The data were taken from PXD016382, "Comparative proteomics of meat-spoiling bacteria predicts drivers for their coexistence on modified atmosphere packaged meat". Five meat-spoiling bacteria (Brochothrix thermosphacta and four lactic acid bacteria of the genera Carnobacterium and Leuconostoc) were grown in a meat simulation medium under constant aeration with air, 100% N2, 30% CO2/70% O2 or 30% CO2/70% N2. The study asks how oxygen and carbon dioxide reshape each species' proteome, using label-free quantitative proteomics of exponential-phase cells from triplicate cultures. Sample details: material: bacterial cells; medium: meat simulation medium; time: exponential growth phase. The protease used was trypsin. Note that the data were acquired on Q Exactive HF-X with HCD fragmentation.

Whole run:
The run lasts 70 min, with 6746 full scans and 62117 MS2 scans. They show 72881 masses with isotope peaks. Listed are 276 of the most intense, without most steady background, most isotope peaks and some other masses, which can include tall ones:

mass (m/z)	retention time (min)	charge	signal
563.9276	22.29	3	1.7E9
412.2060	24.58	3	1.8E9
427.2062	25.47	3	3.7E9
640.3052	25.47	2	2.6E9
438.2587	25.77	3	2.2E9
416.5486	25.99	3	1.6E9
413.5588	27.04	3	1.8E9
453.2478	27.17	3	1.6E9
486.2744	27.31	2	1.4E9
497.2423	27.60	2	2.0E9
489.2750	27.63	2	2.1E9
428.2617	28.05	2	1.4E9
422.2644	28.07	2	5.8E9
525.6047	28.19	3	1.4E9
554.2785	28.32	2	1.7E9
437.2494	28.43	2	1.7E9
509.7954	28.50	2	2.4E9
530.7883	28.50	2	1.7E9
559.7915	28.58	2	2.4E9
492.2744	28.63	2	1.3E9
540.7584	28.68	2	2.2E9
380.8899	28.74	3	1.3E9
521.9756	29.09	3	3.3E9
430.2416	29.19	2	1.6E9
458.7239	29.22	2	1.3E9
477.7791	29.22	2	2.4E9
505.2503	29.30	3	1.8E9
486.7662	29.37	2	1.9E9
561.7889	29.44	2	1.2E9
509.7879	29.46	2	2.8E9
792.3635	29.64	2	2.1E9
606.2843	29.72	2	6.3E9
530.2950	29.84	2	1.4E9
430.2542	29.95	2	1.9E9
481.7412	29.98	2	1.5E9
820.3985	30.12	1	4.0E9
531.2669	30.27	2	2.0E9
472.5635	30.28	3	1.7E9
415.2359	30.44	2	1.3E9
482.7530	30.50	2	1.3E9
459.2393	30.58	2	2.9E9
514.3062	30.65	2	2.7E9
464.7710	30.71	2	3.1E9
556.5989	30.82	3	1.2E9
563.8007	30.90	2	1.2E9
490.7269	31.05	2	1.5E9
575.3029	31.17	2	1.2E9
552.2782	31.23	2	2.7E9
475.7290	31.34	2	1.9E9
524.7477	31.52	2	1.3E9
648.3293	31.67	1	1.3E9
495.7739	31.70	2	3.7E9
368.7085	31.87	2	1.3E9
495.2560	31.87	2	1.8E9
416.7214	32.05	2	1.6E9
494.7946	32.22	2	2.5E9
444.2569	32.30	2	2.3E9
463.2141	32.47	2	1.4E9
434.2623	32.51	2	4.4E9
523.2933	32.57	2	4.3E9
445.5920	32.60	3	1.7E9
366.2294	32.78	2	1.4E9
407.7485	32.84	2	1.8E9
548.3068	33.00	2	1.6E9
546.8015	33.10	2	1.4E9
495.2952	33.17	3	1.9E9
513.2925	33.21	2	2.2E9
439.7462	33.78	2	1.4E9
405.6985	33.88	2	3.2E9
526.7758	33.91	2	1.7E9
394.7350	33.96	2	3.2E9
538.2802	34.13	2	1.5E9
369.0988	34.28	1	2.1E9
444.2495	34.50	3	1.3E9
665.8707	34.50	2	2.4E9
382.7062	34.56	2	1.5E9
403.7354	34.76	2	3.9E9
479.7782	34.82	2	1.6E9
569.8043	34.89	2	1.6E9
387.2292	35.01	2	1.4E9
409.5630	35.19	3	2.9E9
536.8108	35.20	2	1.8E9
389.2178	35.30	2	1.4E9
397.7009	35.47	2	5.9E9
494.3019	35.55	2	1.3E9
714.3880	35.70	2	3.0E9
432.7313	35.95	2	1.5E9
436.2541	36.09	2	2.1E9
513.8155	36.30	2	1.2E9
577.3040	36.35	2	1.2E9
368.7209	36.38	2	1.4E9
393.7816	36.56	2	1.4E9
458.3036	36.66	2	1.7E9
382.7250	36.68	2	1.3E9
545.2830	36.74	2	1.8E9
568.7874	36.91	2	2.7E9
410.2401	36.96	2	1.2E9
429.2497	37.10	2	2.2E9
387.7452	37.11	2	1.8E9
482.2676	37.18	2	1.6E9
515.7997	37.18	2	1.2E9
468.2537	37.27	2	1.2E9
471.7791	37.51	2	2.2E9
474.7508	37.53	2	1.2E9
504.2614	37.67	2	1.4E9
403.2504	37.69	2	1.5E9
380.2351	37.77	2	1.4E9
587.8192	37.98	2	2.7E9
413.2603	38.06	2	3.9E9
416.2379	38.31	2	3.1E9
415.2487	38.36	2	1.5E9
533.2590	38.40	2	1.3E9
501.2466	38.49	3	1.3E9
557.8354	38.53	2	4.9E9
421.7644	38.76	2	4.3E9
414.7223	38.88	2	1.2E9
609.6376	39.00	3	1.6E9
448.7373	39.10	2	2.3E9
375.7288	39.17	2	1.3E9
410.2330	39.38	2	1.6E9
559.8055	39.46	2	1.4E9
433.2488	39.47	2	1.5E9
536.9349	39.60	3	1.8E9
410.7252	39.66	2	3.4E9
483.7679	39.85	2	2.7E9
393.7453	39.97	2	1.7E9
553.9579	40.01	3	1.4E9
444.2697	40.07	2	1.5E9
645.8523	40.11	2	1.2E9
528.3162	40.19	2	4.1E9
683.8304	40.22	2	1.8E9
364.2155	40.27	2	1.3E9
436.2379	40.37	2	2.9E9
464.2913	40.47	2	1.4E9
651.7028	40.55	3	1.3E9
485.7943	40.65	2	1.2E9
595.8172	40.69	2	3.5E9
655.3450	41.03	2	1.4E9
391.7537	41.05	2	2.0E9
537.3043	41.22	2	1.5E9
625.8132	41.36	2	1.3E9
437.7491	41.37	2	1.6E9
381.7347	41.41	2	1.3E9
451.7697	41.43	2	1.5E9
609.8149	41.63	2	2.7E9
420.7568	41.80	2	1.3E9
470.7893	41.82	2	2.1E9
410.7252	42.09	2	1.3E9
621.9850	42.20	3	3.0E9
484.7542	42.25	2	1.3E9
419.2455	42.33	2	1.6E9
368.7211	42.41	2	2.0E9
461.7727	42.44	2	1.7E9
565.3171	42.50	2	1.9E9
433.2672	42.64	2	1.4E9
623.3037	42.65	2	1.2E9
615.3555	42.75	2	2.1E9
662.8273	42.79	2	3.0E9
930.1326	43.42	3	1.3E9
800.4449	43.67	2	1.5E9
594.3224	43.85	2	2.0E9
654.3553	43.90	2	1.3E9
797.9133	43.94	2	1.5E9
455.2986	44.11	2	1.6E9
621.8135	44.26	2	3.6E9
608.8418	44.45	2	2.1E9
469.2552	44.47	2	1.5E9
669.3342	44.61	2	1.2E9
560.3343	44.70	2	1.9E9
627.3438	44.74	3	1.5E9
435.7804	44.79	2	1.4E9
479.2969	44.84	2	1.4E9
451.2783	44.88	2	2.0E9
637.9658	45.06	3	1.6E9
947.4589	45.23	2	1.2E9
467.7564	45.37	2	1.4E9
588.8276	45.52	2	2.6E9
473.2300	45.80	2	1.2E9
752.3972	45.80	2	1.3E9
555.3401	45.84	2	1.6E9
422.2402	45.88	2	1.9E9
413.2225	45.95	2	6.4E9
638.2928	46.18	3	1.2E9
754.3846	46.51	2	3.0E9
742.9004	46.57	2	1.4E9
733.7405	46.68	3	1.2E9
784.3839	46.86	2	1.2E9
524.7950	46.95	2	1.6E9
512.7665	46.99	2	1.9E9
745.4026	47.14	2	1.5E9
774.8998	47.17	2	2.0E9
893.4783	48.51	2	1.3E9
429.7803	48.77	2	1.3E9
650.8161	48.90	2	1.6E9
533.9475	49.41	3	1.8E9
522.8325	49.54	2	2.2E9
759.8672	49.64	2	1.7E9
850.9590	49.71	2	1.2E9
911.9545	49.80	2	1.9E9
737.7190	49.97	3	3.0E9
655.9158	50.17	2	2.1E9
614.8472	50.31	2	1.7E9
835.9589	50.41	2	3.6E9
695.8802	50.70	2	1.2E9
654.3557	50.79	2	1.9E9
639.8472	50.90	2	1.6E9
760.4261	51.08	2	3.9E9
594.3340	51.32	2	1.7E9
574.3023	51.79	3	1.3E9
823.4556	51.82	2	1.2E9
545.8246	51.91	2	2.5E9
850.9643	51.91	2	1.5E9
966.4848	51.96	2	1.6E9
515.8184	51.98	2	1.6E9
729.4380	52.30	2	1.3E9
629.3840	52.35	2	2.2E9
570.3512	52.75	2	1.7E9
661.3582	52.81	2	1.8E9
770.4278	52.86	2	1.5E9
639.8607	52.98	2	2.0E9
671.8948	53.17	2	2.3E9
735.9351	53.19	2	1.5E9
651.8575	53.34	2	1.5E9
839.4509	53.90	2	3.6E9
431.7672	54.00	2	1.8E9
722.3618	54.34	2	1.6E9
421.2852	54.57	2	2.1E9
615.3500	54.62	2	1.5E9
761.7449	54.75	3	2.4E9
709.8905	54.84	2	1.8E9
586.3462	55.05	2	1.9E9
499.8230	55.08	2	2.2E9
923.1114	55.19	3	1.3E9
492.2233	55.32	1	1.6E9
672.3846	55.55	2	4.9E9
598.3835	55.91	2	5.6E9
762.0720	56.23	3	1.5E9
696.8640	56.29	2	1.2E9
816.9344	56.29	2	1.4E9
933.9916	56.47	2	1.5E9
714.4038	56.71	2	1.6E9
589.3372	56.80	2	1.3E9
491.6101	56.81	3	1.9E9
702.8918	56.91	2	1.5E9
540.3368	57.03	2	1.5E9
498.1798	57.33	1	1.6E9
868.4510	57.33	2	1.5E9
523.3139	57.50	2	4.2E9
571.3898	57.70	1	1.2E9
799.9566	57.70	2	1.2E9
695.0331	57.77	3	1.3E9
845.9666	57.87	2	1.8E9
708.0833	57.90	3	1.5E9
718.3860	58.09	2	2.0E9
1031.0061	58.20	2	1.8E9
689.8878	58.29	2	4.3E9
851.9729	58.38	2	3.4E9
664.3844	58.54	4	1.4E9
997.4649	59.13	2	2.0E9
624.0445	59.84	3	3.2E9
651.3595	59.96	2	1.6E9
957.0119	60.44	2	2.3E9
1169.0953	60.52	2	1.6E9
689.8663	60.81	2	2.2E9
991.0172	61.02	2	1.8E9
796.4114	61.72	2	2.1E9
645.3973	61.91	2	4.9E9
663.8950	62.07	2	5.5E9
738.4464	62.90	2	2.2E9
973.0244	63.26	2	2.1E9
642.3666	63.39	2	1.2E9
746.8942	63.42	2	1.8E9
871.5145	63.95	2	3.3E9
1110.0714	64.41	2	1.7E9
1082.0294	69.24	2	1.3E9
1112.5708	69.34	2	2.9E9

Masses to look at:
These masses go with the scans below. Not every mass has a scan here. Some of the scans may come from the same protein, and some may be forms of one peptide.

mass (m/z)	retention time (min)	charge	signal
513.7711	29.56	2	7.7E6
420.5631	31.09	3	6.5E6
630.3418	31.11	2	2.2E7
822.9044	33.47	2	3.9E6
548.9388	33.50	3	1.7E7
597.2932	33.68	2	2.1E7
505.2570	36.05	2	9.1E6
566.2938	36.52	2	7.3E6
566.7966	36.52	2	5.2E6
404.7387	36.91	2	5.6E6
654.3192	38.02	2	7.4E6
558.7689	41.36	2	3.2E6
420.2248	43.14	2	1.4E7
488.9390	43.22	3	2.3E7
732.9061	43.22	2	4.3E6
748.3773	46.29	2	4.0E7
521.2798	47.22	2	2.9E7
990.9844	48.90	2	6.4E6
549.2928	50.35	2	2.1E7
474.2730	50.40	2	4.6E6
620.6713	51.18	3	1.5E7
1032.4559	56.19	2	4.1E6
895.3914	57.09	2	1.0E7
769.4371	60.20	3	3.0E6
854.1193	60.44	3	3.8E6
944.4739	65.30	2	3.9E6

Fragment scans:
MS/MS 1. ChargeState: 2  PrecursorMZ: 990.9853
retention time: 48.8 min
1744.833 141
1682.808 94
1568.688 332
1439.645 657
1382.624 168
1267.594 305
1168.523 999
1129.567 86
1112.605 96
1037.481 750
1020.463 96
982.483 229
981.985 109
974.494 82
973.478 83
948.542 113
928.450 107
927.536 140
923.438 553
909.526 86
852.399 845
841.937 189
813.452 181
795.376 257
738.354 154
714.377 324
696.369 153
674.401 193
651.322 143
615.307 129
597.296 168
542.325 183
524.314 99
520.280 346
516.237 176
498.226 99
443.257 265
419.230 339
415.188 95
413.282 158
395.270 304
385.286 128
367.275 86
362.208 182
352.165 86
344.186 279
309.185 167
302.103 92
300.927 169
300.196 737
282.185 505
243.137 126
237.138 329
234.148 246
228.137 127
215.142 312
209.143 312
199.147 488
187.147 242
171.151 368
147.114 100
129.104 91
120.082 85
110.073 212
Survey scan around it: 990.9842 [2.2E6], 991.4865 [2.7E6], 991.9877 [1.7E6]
Proposed peptide: VVTLEGDVMNAGGSMTGGASK
Probability correct: 99%
Interpreted peaks: 147.114 y1, 234.148 y2, 362.208 y4, 419.230 y5, 520.280 y6, 651.322 y7, 738.354 y8, 795.376 y9, 852.399 y10, 923.438 y11, 1037.481 y12, 1168.523 y13, 1267.594 y14, 1382.624 y15, 1439.645 y16, 1568.688 y17, 199.147 b2, 300.196 b3, 413.282 b4, 542.325 b5, 714.377 b7, 813.452 b8, 1129.567 b11, 129.104 y1-H2O, 1020.463 y12-NH3, 282.185 b3-H2O, 395.270 b4-H2O, 524.314 b5-H2O, 696.369 b7-H2O, 171.151 a2, 385.286 a4, 981.985 p-H2O++, 187.147 internal-TL-CO, 215.142 internal-TL, 243.137 internal-LE, 302.103 internal-EGD, 344.186 internal-TLE, 415.188 internal-LEGD, 443.257 internal-VTLE, 982.483 p-H2O++ iso1

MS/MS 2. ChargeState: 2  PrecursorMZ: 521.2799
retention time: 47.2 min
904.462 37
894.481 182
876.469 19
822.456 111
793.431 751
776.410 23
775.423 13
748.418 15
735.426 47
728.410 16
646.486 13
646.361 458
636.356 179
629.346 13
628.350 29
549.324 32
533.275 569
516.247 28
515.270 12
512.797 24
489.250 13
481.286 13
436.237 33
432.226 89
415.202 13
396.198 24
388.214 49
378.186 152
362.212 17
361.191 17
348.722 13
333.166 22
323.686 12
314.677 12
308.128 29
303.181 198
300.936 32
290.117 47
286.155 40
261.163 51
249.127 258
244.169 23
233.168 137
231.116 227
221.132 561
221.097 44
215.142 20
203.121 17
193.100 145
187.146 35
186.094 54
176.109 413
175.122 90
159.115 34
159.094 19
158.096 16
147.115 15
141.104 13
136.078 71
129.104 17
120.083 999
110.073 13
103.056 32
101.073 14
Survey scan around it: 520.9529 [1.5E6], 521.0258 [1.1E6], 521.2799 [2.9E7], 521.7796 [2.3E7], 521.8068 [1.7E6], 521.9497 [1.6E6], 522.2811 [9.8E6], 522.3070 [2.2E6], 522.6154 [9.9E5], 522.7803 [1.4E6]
Proposed peptide: FTFLTEQR
Probability correct: 99%
Interpreted peaks: 175.122 y1, 303.181 y2, 432.226 y3, 533.275 y4, 646.361 y5, 323.686 y5++, 793.431 y6, 894.481 y7, 249.127 b2, 396.198 b3, 158.096 y1-NH3, 286.155 y2-NH3, 415.202 y3-NH3, 516.247 y4-NH3, 628.350 y5-H2O, 314.677 y5-H2O++, 775.423 y6-H2O, 776.410 y6-NH3, 388.214 y6-H2O++, 876.469 y7-H2O, 231.116 b2-H2O, 378.186 b3-H2O, 221.132 a2, 187.146 internal-LT-CO, 215.142 internal-LT, 233.168 internal-FL-CO, 261.163 internal-FL, 362.212 internal-TFL, 101.073 imm. Q, 120.083 imm. F
Further peaks fit a co-eluting peptide: GYSVSIFNR, 2+, precursor 521.78. Ions: 221.097 b2, 308.128 b3, 436.237 y3, 549.324 y4, 636.356 y5, 735.426 y6, 822.456 y7

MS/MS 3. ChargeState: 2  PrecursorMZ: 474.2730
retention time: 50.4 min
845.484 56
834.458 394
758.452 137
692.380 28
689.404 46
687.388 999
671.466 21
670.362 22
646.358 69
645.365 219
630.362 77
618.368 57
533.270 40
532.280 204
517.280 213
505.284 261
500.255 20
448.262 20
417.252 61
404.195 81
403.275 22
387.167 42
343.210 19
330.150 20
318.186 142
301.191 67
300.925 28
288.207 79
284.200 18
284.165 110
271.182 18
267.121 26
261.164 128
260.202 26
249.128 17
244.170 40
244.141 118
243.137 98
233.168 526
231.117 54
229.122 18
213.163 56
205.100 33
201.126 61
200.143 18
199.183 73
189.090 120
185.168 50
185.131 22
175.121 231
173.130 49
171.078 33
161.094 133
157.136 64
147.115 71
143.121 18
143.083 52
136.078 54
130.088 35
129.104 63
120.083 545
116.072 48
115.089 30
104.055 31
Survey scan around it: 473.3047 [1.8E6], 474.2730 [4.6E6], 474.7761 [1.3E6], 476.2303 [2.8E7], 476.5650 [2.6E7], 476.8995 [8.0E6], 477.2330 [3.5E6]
Proposed peptide: IFGLINDR
Probability correct: 90%
Interpreted peaks: 175.121 y1, 404.195 y3, 517.280 y4, 630.362 y5, 687.388 y6, 834.458 y7, 261.164 b2, 318.186 b3, 387.167 y3-NH3, 500.255 y4-NH3, 670.362 y6-NH3, 233.168 a2, 205.100 internal-FG, 284.200 internal-GLI, 120.083 imm. F
Further peaks fit a co-eluting peptide: TSLIDELR, 2+, precursor 473.77. Ions: 189.090 b2, 288.207 y2, 417.252 y3, 532.280 y4, 645.365 y5, 758.452 y6, 845.484 y7

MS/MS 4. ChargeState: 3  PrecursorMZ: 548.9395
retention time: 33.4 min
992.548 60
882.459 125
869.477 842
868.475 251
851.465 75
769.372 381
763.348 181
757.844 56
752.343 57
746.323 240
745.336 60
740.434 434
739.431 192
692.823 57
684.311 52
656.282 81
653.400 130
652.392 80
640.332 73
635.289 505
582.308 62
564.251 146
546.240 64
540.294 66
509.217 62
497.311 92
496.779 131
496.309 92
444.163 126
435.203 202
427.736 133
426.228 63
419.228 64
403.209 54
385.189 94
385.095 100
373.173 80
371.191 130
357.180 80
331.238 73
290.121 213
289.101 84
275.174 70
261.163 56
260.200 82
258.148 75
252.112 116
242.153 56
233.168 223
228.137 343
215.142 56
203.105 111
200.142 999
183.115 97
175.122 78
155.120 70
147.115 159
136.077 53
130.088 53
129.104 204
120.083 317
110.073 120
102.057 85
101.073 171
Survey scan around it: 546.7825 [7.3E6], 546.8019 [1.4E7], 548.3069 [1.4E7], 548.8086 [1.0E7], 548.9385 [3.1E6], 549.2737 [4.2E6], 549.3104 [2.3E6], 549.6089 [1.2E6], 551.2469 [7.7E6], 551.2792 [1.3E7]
Proposed peptide: LFNHQELQAEC[+57.0215]QK
Probability correct: 99%
Interpreted peaks: 147.115 y1, 275.174 y2, 435.203 y3, 564.251 y4, 635.289 y5, 763.348 y6, 692.823 y11++, 261.163 b2, 640.332 b5, 769.372 b6, 385.189 b6++, 882.459 b7, 129.104 y1-H2O, 130.088 y1-NH3, 258.148 y2-NH3, 546.240 y4-H2O, 745.336 y6-H2O, 746.323 y6-NH3, 373.173 y6-H2O++, 684.311 y11-NH3++, 757.844 y12-NH3++, 752.343 b6-NH3, 233.168 a2, 509.217 internal-NHQE, 101.073 imm. Q, 102.057 imm. E, 110.073 imm. H, 120.083 imm. F
Further peaks fit a co-eluting peptide: NIESGVAHIR, 2+, precursor 548.31. Ions: 175.122 y1, 228.137 b2, 357.180 b3, 652.392 y6, 739.431 y7, 868.475 y8

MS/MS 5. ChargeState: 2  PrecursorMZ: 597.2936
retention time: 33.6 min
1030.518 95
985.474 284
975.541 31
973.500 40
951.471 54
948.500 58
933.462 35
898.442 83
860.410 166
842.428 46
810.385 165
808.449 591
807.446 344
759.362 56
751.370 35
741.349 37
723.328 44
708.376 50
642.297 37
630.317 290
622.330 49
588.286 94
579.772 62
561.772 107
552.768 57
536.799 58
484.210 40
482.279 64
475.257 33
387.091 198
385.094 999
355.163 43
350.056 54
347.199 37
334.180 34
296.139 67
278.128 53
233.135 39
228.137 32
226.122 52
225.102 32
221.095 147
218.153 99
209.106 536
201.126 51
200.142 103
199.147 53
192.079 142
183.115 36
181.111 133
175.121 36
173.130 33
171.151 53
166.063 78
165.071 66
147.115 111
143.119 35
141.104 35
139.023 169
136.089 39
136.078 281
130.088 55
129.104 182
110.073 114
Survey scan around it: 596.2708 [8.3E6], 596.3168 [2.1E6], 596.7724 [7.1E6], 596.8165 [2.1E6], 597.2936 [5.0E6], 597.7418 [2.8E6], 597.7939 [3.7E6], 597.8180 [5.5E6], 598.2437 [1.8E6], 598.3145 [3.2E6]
Proposed peptide: AHSFEFQEAK
Probability correct: 99%
Interpreted peaks: 147.115 y1, 218.153 y2, 347.199 y3, 475.257 y4, 622.330 y5, 751.370 y6, 898.442 y7, 985.474 y8, 561.772 y9++, 209.106 b2, 296.139 b3, 129.104 y1-H2O, 130.088 y1-NH3, 200.142 y2-H2O, 201.126 y2-NH3, 552.768 y9-H2O++, 278.128 b3-H2O, 181.111 a2, 588.286 p-H2O++, 110.073 imm. H

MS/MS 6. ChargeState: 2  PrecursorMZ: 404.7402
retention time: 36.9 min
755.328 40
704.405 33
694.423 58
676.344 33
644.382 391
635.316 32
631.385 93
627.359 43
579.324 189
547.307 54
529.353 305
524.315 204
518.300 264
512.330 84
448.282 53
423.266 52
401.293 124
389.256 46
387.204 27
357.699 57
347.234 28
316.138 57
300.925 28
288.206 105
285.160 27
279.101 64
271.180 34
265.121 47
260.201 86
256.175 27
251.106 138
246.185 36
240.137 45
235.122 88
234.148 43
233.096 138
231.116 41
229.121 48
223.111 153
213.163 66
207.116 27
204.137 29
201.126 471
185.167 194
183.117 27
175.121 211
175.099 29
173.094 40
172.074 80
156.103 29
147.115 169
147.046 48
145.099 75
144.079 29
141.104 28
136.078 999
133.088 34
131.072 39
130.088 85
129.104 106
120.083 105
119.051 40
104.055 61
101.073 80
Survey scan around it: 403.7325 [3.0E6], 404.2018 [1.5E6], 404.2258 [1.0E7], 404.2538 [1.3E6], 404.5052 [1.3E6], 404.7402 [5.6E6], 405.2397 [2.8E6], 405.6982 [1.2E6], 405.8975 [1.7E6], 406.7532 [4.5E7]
Proposed peptide: NGITYLK
Probability correct: 90%
Interpreted peaks: 147.115 y1, 260.201 y2, 423.266 y3, 524.315 y4, 694.423 y6, 172.074 b2, 285.160 b3, 129.104 y1-H2O, 130.088 y1-NH3, 144.079 a2, 136.078 imm. Y

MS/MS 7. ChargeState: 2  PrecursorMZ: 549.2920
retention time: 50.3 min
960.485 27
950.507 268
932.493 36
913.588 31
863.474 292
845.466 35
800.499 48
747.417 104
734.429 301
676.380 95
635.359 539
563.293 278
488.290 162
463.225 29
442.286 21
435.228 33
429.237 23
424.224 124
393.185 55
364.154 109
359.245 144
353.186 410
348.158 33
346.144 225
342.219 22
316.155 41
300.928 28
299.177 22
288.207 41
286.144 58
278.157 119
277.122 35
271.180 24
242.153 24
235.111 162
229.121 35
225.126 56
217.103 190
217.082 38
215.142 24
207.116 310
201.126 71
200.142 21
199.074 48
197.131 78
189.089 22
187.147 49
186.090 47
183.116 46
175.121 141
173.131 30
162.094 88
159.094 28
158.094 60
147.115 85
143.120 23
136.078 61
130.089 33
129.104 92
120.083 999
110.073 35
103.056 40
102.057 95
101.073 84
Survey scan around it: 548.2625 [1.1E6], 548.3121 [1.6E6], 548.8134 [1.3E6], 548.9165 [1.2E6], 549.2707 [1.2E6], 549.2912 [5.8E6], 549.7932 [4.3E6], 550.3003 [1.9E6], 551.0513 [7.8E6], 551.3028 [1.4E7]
Proposed peptide: FSEVFEAIR
Probability correct: 99%
Interpreted peaks: 175.121 y1, 288.207 y2, 359.245 y3, 488.290 y4, 635.359 y5, 734.429 y6, 863.474 y7, 950.507 y8, 235.111 b2, 364.154 b3, 463.225 b4, 158.094 y1-NH3, 271.180 y2-NH3, 342.219 y3-NH3, 845.466 y7-H2O, 932.493 y8-H2O, 217.103 b2-H2O, 346.144 b3-H2O, 207.116 a2, 435.228 a4, 201.126 internal-EV-CO, 229.121 internal-EV, 277.122 internal-FE, 316.155 internal-SEV, 348.158 internal-FEA, 102.057 imm. E, 120.083 imm. F

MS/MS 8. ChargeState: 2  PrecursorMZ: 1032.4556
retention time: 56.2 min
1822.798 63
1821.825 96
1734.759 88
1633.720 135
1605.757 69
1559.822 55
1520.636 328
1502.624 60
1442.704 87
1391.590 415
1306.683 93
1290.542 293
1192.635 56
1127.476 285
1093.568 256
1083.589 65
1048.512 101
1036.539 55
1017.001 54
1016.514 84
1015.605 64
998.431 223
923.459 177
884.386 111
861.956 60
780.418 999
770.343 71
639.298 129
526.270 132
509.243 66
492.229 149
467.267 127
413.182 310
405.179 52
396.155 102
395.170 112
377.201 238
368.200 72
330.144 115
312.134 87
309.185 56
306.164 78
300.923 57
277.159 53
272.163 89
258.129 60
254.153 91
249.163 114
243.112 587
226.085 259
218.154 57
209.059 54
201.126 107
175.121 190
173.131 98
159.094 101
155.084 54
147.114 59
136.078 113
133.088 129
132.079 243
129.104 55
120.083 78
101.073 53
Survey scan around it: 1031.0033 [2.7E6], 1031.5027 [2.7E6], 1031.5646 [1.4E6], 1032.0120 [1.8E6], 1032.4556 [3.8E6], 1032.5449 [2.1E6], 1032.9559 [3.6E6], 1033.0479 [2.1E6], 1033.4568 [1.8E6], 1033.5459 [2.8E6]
Proposed peptide: NQSTLETYENNMFDAMR
Probability correct: 99%
Interpreted peaks: 175.121 y1, 306.164 y2, 377.201 y3, 492.229 y4, 639.298 y5, 770.343 y6, 884.386 y7, 998.431 y8, 1127.476 y9, 1290.542 y10, 1391.590 y11, 1520.636 y12, 1633.720 y13, 1734.759 y14, 243.112 b2, 330.144 b3, 1502.624 y12-H2O, 226.085 b2-NH3, 312.134 b3-H2O, 413.182 b4-H2O, 526.270 b5-H2O, 101.073 imm. Q, 120.083 imm. F, 136.078 imm. Y

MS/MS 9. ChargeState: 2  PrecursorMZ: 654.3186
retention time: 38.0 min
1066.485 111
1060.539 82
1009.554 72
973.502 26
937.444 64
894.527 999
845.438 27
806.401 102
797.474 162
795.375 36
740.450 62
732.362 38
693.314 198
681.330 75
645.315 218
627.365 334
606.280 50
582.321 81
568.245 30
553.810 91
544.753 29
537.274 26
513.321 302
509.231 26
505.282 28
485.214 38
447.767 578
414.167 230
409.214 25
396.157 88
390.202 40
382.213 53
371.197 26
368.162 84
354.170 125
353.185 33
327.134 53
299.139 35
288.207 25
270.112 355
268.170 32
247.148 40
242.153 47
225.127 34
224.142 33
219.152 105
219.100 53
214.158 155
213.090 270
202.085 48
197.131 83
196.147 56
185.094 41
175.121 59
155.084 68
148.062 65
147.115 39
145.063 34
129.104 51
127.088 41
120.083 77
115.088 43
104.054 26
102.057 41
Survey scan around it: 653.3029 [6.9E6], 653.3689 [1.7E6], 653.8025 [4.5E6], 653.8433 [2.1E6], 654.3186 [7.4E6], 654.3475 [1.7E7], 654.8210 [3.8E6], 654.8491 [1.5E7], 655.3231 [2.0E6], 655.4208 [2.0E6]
Proposed peptide: QIEMLSSENEK
Probability correct: 99%
Interpreted peaks: 147.115 y1, 390.202 y3, 606.280 y5, 693.314 y6, 806.401 y7, 937.444 y8, 1066.485 y9, 242.153 b2, 371.197 b3, 129.104 y1-H2O, 224.142 b2-H2O, 225.127 b2-NH3, 353.185 b3-H2O, 354.170 b3-NH3, 485.214 b4-NH3, 214.158 a2, 645.315 p-H2O++, 102.057 imm. E, 104.054 imm. M
Further peaks fit a co-eluting peptide: SGGPDPGINPQLR, 2+, precursor 654.35. Ions: 145.063 b2, 175.121 y1, 202.085 b3, 288.207 y2, 299.139 b4, 414.167 b5, 513.321 y4, 568.245 b7, 627.365 y5, 681.330 b8, 740.450 y6, 795.375 b9, 797.474 y7, 894.527 y8, 1009.554 y9

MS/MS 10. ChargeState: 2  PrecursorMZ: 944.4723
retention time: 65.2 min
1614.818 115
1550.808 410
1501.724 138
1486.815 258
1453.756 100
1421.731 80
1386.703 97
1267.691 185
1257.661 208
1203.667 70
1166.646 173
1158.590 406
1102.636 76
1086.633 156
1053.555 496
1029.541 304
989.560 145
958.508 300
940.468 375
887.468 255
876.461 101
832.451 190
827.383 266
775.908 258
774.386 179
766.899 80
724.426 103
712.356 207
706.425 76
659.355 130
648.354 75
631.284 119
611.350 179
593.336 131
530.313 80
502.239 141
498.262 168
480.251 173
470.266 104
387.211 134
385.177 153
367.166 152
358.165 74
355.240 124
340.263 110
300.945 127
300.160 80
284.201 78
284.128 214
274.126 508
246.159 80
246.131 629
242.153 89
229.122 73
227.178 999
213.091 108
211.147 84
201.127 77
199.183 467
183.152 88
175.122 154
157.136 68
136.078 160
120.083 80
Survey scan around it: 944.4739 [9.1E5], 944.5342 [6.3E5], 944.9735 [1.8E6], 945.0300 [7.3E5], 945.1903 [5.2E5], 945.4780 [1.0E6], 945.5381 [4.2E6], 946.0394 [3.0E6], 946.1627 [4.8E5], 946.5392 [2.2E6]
Proposed peptide: C[+57.0215]ILDEVEAALDEANVAR
Probability correct: 99%
Interpreted peaks: 175.122 y1, 246.159 y2, 530.313 y5, 659.355 y6, 774.386 y7, 887.468 y8, 958.508 y9, 1029.541 y10, 1158.590 y11, 1257.661 y12, 1386.703 y13, 1501.724 y14, 1614.818 y15, 274.126 b2, 387.211 b3, 502.239 b4, 631.284 b5, 246.131 a2, 300.160 internal-VEA, 358.165 internal-LDE

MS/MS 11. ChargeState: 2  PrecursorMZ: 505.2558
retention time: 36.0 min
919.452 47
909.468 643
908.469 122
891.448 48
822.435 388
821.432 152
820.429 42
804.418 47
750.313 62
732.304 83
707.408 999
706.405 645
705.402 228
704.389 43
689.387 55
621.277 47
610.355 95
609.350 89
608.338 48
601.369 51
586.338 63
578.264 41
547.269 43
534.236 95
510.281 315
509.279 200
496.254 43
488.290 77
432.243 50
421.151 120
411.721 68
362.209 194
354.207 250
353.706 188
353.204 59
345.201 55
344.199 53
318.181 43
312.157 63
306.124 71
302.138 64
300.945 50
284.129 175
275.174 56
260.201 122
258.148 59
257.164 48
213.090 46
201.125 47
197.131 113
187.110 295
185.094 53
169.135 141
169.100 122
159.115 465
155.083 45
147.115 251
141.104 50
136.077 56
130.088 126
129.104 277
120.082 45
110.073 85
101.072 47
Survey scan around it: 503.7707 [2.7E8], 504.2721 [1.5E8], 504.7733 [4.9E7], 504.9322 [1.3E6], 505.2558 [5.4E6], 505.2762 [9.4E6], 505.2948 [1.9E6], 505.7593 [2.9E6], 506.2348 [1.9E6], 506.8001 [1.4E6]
Proposed peptide: [-17.0265]-QGHDLSELK
Probability correct: 90%
Interpreted peaks: 147.115 y1, 260.201 y2, 704.389 y6, 306.124 b3, 421.151 b4, 534.236 b5, 750.313 b7, 129.104 y1-H2O, 130.088 y1-NH3, 732.304 b7-H2O, 496.254 p-H2O++, 101.072 imm. Q, 110.073 imm. H
Further peaks fit a co-eluting peptide: VSDPVFSQK, 2+, precursor 503.77. Ions: 187.110 b2, 275.174 y2, 302.138 b3, 362.209 y3, 509.279 y4, 705.402 y6, 820.429 y7

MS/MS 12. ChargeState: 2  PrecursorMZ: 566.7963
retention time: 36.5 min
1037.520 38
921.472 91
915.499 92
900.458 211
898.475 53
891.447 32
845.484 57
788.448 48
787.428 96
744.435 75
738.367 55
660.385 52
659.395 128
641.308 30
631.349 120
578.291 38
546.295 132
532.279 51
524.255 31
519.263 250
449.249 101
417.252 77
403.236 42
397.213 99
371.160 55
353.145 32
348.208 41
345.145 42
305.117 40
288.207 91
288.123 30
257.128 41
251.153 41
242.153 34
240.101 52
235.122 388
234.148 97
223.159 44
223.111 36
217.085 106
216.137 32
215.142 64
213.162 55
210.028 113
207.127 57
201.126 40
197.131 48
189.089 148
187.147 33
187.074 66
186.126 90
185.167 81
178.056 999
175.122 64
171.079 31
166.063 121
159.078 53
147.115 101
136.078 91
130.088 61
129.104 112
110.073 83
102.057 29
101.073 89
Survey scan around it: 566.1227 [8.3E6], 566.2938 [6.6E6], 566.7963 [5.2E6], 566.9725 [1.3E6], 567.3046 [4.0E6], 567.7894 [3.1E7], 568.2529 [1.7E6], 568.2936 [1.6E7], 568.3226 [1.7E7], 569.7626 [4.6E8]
Proposed peptide: SEQQLEELR isolated at M+1
Probability correct: 99%
Interpreted peaks: 175.122 y1, 288.207 y2, 417.252 y3, 546.295 y4, 915.499 y7, 217.085 b2, 345.145 b3, 898.475 y7-NH3, 449.249 y7-H2O++, 189.089 a2, 101.073 imm. Q, 102.057 imm. E

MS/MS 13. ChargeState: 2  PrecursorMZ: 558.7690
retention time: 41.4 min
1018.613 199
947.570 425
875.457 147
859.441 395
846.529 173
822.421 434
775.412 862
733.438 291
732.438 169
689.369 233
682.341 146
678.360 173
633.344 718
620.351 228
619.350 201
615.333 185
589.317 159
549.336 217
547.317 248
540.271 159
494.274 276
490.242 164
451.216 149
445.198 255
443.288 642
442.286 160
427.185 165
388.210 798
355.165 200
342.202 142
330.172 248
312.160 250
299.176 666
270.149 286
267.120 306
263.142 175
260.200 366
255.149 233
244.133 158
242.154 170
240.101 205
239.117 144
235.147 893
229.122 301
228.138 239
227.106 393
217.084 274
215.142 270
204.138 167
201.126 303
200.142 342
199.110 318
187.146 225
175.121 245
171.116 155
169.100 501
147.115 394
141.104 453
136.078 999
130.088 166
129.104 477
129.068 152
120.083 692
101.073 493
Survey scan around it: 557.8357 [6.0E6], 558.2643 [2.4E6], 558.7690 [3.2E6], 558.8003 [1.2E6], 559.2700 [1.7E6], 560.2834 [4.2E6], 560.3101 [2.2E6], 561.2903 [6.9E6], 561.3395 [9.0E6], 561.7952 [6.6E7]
Proposed peptide: M[+15.9949]FGGGYAELR
Probability correct: 60%
Interpreted peaks: 175.121 y1, 822.421 y8, 633.344 y5-H2O, 267.120 a2, 120.083 imm. F, 136.078 imm. Y

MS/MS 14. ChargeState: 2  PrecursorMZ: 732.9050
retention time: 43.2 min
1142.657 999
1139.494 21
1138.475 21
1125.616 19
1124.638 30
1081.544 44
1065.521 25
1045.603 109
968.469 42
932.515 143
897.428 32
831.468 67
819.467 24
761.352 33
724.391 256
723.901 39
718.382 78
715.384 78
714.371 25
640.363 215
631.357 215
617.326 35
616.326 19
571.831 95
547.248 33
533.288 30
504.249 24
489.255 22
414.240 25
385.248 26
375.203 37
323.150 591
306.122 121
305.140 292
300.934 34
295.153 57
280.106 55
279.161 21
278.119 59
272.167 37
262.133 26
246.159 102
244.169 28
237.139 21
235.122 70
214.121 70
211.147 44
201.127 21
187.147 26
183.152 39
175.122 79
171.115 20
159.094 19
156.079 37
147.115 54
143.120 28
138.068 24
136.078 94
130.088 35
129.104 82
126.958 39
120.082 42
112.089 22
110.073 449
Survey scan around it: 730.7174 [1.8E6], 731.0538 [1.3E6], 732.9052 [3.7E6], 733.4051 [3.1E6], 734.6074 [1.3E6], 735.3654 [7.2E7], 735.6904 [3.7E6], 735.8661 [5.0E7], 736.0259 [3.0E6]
Proposed peptide: ANHPLTLTLEEAR
Probability correct: 99%
Interpreted peaks: 175.122 y1, 246.159 y2, 375.203 y3, 504.249 y4, 718.382 y6, 831.468 y7, 932.515 y8, 1045.603 y9, 1142.657 y10, 571.831 y10++, 640.363 y11++, 323.150 b3, 533.288 b5, 1124.638 y10-H2O, 631.357 y11-H2O++, 305.140 b3-H2O, 306.122 b3-NH3, 616.326 b6-H2O, 295.153 a3, 723.901 p-H2O++, 724.391 p-NH3++, 183.152 internal-PL-CO, 211.147 internal-PL, 235.122 internal-HP, 110.073 imm. H, 112.089 imm. R-NH3

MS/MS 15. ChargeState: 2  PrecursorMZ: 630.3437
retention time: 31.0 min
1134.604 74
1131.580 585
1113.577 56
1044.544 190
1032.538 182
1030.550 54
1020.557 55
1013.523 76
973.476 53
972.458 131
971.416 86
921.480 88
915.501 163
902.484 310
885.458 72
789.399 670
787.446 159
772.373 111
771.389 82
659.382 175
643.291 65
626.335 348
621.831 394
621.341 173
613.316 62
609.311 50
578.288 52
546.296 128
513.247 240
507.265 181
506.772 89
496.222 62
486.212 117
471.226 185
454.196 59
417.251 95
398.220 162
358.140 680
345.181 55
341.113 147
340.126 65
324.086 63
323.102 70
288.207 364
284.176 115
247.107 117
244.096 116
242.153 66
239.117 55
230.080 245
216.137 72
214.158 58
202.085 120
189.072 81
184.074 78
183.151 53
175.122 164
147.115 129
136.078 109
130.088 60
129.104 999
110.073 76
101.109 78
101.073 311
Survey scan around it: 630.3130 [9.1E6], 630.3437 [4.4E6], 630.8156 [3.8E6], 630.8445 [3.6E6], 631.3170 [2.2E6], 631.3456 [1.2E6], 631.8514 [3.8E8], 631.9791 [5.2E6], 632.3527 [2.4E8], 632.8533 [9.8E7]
Proposed peptide: KSEQQLEELR
Probability correct: 99%
Interpreted peaks: 175.122 y1, 288.207 y2, 417.251 y3, 546.296 y4, 659.382 y5, 787.446 y6, 915.501 y7, 1044.544 y8, 1131.580 y9, 216.137 b2, 345.181 b3, 1113.577 y9-H2O, 101.109 a1, 621.341 p-H2O++, 621.831 p-NH3++, 101.073 imm. Q
Further peaks fit a co-eluting peptide: NDQLYIDNHK, 2+, precursor 630.31. Ions: 147.115 y1, 230.080 b2, 284.176 y2, 358.140 b3, 398.220 y3, 471.226 b4, 513.247 y4, 626.335 y5, 789.399 y6, 902.484 y7, 1030.550 y8

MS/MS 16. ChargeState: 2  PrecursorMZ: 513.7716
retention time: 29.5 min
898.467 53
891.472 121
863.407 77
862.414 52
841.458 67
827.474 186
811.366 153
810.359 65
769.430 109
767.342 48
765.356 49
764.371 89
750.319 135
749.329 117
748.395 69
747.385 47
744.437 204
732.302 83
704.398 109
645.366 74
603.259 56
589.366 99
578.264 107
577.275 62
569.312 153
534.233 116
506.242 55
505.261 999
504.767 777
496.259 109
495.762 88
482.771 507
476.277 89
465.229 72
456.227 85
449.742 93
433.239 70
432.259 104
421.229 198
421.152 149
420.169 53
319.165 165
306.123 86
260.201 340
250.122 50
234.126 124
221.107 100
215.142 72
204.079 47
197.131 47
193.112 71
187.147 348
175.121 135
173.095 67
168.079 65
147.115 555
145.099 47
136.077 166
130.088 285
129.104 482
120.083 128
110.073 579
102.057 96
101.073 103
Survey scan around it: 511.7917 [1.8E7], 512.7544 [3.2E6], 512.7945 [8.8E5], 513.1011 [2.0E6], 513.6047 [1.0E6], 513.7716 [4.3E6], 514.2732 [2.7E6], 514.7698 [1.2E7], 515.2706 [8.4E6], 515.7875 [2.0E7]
Against scan 11, the neutral mass is about 17.03 Da heavier. Shared peaks include that scan's y1, y2 and y6. Shifted by that mass: that scan's b7 to 767.342.
Proposed peptide: QGHDLSELK
Probability correct: 99%
Interpreted peaks: 147.115 y1, 260.201 y2, 476.277 y4, 589.366 y5, 704.398 y6, 841.458 y7, 421.229 y7++, 898.467 y8, 449.742 y8++, 767.342 b7, 129.104 y1-H2O, 130.088 y1-NH3, 168.079 b2-H2O, 306.123 b3-NH3, 420.169 b4-H2O, 421.152 b4-NH3, 534.233 b5-NH3, 749.329 b7-H2O, 750.319 b7-NH3, 862.414 b8-H2O, 863.407 b8-NH3, 101.073 a1, 504.767 p-H2O++, 505.261 p-NH3++, 102.057 imm. E, 110.073 imm. H

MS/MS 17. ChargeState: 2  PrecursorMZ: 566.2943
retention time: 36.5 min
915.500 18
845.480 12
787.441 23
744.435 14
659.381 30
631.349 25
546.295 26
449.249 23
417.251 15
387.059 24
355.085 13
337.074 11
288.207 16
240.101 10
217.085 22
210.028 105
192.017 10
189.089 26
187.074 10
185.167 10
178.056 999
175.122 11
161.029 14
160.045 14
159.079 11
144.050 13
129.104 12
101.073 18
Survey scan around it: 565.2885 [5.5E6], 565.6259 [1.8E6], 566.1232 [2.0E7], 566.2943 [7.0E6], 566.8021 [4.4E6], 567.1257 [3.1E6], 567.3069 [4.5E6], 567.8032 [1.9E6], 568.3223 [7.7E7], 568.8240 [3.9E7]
Compared with scan 15, this peptide measures about 128.10 Da lighter. The peaks in common include scan 15's y1, y2, y3, y4, y5, y6 and y7. Shifted by that mass: scan 15's b3 to 217.085 (b2 here).
Proposed peptide: SEQQLEELR
Probability correct: 90%
Interpreted peaks: 175.122 y1, 288.207 y2, 417.251 y3, 546.295 y4, 659.381 y5, 787.441 y6, 915.500 y7, 217.085 b2, 449.249 y7-H2O++, 189.089 a2, 101.073 imm. Q

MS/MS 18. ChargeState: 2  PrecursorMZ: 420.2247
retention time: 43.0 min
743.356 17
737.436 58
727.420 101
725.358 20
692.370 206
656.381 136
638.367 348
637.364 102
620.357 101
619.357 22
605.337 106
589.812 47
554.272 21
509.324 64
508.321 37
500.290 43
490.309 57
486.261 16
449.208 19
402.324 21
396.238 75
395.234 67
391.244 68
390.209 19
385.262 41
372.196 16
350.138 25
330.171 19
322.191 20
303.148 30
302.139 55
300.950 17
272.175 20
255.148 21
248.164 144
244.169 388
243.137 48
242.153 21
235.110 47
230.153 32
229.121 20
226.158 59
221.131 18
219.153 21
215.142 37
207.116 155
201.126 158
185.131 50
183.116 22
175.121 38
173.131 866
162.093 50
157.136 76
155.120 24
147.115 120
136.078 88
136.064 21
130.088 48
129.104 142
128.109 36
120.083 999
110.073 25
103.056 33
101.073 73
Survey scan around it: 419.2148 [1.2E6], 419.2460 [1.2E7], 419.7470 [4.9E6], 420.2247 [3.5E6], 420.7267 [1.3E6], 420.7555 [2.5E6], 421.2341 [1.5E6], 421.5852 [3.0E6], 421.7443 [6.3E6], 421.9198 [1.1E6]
Proposed peptide: FSDVFPK
Probability correct: 99%
Interpreted peaks: 147.115 y1, 244.169 y2, 490.309 y4, 605.337 y5, 692.370 y6, 235.110 b2, 350.138 b3, 449.208 b4, 129.104 y1-H2O, 130.088 y1-NH3, 226.158 y2-H2O, 207.116 a2, 302.139 internal-SDV, 120.083 imm. F
Further peaks fit a co-eluting peptide: IAGVDIPR, 2+, precursor 420.76. Ions: 175.121 y1, 185.131 b2, 242.153 b3, 272.175 y2, 385.262 y3, 500.290 y4, 656.381 y6, 727.420 y7

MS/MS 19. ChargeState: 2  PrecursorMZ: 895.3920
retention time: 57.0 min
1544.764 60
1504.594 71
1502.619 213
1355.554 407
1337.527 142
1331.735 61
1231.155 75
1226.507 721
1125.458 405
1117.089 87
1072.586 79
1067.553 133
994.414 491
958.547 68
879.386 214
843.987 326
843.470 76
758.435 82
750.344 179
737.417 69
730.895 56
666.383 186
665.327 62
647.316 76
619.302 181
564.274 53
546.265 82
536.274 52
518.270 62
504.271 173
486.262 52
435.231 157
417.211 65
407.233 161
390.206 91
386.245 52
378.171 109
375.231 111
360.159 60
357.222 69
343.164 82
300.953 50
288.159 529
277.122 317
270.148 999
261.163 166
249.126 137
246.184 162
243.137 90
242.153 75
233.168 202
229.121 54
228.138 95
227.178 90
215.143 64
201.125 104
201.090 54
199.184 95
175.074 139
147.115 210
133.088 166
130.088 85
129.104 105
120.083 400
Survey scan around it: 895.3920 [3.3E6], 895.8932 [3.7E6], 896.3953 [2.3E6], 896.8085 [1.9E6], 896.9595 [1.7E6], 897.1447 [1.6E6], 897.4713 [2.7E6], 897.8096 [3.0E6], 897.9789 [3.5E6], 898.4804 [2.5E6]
Proposed peptide: SSLFETMDEMDEEVK
Probability correct: 99%
Interpreted peaks: 147.115 y1, 246.184 y2, 375.231 y3, 504.271 y4, 619.302 y5, 750.344 y6, 879.386 y7, 994.414 y8, 1125.458 y9, 1226.507 y10, 1355.554 y11, 1502.619 y12, 175.074 b2, 288.159 b3, 435.231 b4, 564.274 b5, 665.327 b6, 129.104 y1-H2O, 130.088 y1-NH3, 486.262 y4-H2O, 270.148 b3-H2O, 546.265 b5-H2O, 647.316 b6-H2O, 407.233 a4, 536.274 a5, 201.125 internal-SL, 229.121 internal-EV, 233.168 internal-LF-CO, 249.126 internal-FE-CO, 261.163 internal-LF, 277.122 internal-FE, 360.159 internal-FET-H2O, 378.171 internal-FET, 390.206 internal-LFE, 120.083 imm. F

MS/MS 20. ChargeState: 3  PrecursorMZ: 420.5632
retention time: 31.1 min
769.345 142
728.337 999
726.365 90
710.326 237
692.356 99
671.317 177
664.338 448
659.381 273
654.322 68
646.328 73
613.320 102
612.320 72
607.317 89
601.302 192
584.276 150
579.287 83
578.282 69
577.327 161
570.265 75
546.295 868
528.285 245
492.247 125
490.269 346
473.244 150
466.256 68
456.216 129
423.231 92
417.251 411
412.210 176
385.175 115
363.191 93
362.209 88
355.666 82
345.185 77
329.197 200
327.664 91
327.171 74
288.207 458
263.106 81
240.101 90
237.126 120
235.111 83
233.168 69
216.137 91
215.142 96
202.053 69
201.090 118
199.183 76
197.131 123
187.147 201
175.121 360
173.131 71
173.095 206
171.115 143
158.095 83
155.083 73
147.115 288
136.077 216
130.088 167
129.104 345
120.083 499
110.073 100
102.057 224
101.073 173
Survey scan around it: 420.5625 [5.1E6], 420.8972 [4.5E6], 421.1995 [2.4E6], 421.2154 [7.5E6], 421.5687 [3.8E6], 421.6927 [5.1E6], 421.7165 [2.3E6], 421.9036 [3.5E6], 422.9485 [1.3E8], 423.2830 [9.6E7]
Same neutral mass as scan 15, in a different charge state and at about the same time. Recurring here: that scan's b2, b3, y1, y2, y3, y4 and y5.
Proposed peptide: KSEQQLEELR
Probability correct: 99%
Interpreted peaks: 175.121 y1, 288.207 y2, 417.251 y3, 546.295 y4, 659.381 y5, 216.137 b2, 345.185 b3, 173.095 b3++, 473.244 b4, 237.126 b4++, 601.302 b5, 158.095 y1-NH3, 528.285 y4-H2O, 327.171 b3-H2O, 456.216 b4-NH3, 584.276 b5-NH3, 101.073 imm. Q, 102.057 imm. E

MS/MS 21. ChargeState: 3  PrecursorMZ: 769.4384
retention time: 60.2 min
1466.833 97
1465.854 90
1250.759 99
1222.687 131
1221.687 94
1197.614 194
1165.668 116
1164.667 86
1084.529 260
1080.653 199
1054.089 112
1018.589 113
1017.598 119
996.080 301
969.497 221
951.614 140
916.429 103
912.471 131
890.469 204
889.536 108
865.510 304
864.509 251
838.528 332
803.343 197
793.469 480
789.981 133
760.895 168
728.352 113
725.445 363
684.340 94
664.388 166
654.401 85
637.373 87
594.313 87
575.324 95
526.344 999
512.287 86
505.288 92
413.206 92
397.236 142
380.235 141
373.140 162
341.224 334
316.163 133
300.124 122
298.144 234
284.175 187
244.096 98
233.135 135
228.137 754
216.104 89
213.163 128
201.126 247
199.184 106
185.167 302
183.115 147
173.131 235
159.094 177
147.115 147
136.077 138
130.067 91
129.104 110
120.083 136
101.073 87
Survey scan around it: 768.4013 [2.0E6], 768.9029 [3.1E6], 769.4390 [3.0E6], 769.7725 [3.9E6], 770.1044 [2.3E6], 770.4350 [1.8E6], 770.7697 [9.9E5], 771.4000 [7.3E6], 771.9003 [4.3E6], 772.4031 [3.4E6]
Proposed peptide: LSDPSDLLNTGIEIIAQPPGKK
Probability correct: 99%
Interpreted peaks: 147.115 y1, 526.344 y5, 654.401 y6, 725.445 y7, 838.528 y8, 951.614 y9, 1080.653 y10, 1250.759 y12, 1465.854 y14, 789.981 y15++, 996.080 y19++, 664.388 y19+++, 201.126 b2, 413.206 b4, 728.352 b7, 129.104 y1-H2O, 637.373 y6-NH3, 183.115 b2-H2O, 298.144 b3-H2O, 173.131 a2, 300.124 internal-SDP, 380.235 internal-PPGK, 101.073 imm. Q
Further peaks fit a co-eluting peptide: LNILDGPFYVQMK, 2+, precursor 769.42. Ions: 228.137 b2, 341.224 b3, 505.288 y4, 912.471 y7, 969.497 y8, 1084.529 y9, 1197.614 y10

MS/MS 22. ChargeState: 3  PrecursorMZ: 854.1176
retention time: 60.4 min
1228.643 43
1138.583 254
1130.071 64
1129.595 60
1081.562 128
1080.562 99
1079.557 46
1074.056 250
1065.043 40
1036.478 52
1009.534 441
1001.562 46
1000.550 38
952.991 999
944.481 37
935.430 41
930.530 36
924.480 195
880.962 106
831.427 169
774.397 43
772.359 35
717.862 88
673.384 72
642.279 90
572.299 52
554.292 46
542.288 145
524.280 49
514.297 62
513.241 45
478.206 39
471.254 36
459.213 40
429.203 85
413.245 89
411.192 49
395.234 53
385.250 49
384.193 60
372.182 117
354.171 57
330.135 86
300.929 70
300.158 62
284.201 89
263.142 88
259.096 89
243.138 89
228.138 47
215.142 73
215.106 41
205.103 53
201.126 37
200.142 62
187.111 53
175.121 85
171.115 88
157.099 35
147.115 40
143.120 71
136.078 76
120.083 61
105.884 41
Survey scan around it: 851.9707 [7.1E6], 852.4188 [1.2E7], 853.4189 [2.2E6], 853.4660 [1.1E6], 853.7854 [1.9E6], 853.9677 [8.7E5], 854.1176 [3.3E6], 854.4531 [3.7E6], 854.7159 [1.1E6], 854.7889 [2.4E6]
Proposed peptide: LGIEELGSVNLGAIEEFDRVNER isolated at M+1
Probability correct: 99%
Interpreted peaks: 175.121 y1, 673.384 y5, 717.862 y12++, 831.427 y14++, 880.962 y15++, 924.480 y16++, 952.991 y17++, 1009.534 y18++, 1074.056 y19++, 1138.583 y20++, 171.115 b2, 284.201 b3, 413.245 b4, 542.288 b5, 944.481 y17-NH3++, 1065.043 y19-H2O++, 1130.071 y20-NH3++, 395.234 b4-H2O, 524.280 b5-H2O, 143.120 a2, 385.250 a4, 514.297 a5, 187.111 internal-SV, 200.142 internal-NL-CO, 215.142 internal-IE-CO, 228.138 internal-NL, 243.138 internal-IE, 259.096 internal-EE, 300.158 internal-GIE, 354.171 internal-IEE-H2O, 372.182 internal-IEE, 429.203 internal-GIEE, 120.083 imm. F

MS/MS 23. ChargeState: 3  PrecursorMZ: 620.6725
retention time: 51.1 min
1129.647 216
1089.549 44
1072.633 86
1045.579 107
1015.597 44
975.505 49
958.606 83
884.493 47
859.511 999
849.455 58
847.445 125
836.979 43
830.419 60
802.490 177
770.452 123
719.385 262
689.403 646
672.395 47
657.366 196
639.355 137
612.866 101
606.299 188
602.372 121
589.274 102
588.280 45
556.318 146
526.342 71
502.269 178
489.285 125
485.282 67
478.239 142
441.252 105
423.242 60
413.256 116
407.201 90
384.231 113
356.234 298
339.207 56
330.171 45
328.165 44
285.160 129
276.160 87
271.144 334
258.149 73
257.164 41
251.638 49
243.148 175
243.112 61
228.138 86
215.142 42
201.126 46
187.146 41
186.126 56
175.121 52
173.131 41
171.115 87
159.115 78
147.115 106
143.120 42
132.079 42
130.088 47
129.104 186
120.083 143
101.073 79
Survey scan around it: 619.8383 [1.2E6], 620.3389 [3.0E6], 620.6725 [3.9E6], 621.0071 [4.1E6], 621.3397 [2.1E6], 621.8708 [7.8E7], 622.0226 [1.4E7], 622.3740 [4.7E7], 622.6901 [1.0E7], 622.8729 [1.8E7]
Proposed peptide: KNELATLNQQIQAMEK isolated at M+1
Probability correct: 98%
Interpreted peaks: 147.115 y1, 276.160 y2, 407.201 y3, 478.239 y4, 606.299 y5, 719.385 y6, 847.445 y7, 975.505 y8, 1089.549 y9, 243.148 b2, 485.282 b4, 556.318 b5, 657.366 b6, 770.452 b7, 884.493 b8, 129.104 y1-H2O, 130.088 y1-NH3, 258.149 y2-H2O, 589.274 y5-NH3, 830.419 y7-NH3, 639.355 b6-H2O, 441.252 internal-QIQA, 101.073 imm. Q

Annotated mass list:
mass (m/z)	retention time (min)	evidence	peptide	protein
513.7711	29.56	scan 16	QGHDLSELK	Amino acid permease (A0A4R9CIQ9)
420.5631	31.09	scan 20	KSEQQLEELR	smc
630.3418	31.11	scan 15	KSEQQLEELR	smc
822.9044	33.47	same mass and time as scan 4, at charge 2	LFNHQELQAEC[+57.0215]QK	smc
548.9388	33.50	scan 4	LFNHQELQAEC[+57.0215]QK	smc
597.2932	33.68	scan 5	AHSFEFQEAK	smc
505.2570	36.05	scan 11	[-17.0265]-QGHDLSELK	Amino acid permease (A0A4R9CIQ9)
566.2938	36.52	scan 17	SEQQLEELR	smc
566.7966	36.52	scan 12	SEQQLEELR isolated at M+1	smc
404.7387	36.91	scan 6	NGITYLK	smc
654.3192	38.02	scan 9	QIEMLSSENEK	smc
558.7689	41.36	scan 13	M[+15.9949]FGGGYAELR (uncertain)	smc, if the peptide is right
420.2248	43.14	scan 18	FSDVFPK	smc
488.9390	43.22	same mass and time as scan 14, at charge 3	ANHPLTLTLEEAR	smc
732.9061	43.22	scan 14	ANHPLTLTLEEAR	smc
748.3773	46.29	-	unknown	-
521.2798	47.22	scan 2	FTFLTEQR	smc
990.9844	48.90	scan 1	VVTLEGDVMNAGGSMTGGASK	smc
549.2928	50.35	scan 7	FSEVFEAIR	smc
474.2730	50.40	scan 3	IFGLINDR	Amino acid permease (A0A4R9CIQ9)
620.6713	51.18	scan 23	KNELATLNQQIQAMEK isolated at M+1	smc
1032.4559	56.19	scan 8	NQSTLETYENNMFDAMR	smc
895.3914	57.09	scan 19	SSLFETMDEMDEEVK	smc
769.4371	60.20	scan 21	LSDPSDLLNTGIEIIAQPPGKK	smc
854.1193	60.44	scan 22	LGIEELGSVNLGAIEEFDRVNER isolated at M+1	smc
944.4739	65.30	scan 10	C[+57.0215]ILDEVEAALDEANVAR	smc

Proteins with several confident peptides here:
- Scans 1, 2, 4, 5, 6, 7, 8, 9, 10, 12, 14, 15, 17, 18, 19, 20, 21, 22 and 23: 17 peptides of Chromosome partition protein Smc (smc, A0A7Z8CXQ5). These scans cover residues 452-481, 559-565, 646-666, 677-692, 710-719, 752-761, 791-801, 959-971, 979-1009, 1017-1031, 1034-1042, 1045-1051, 1062-1083 and 1115-1131 of its 1192 residues. Scan 13 may belong here too.
- Scans 3, 11 and 16: 2 peptides of Amino acid permease (MX635_10710, A0A4R9CIQ9). These scans cover residues 322-329 and 389-397 of its 472 residues.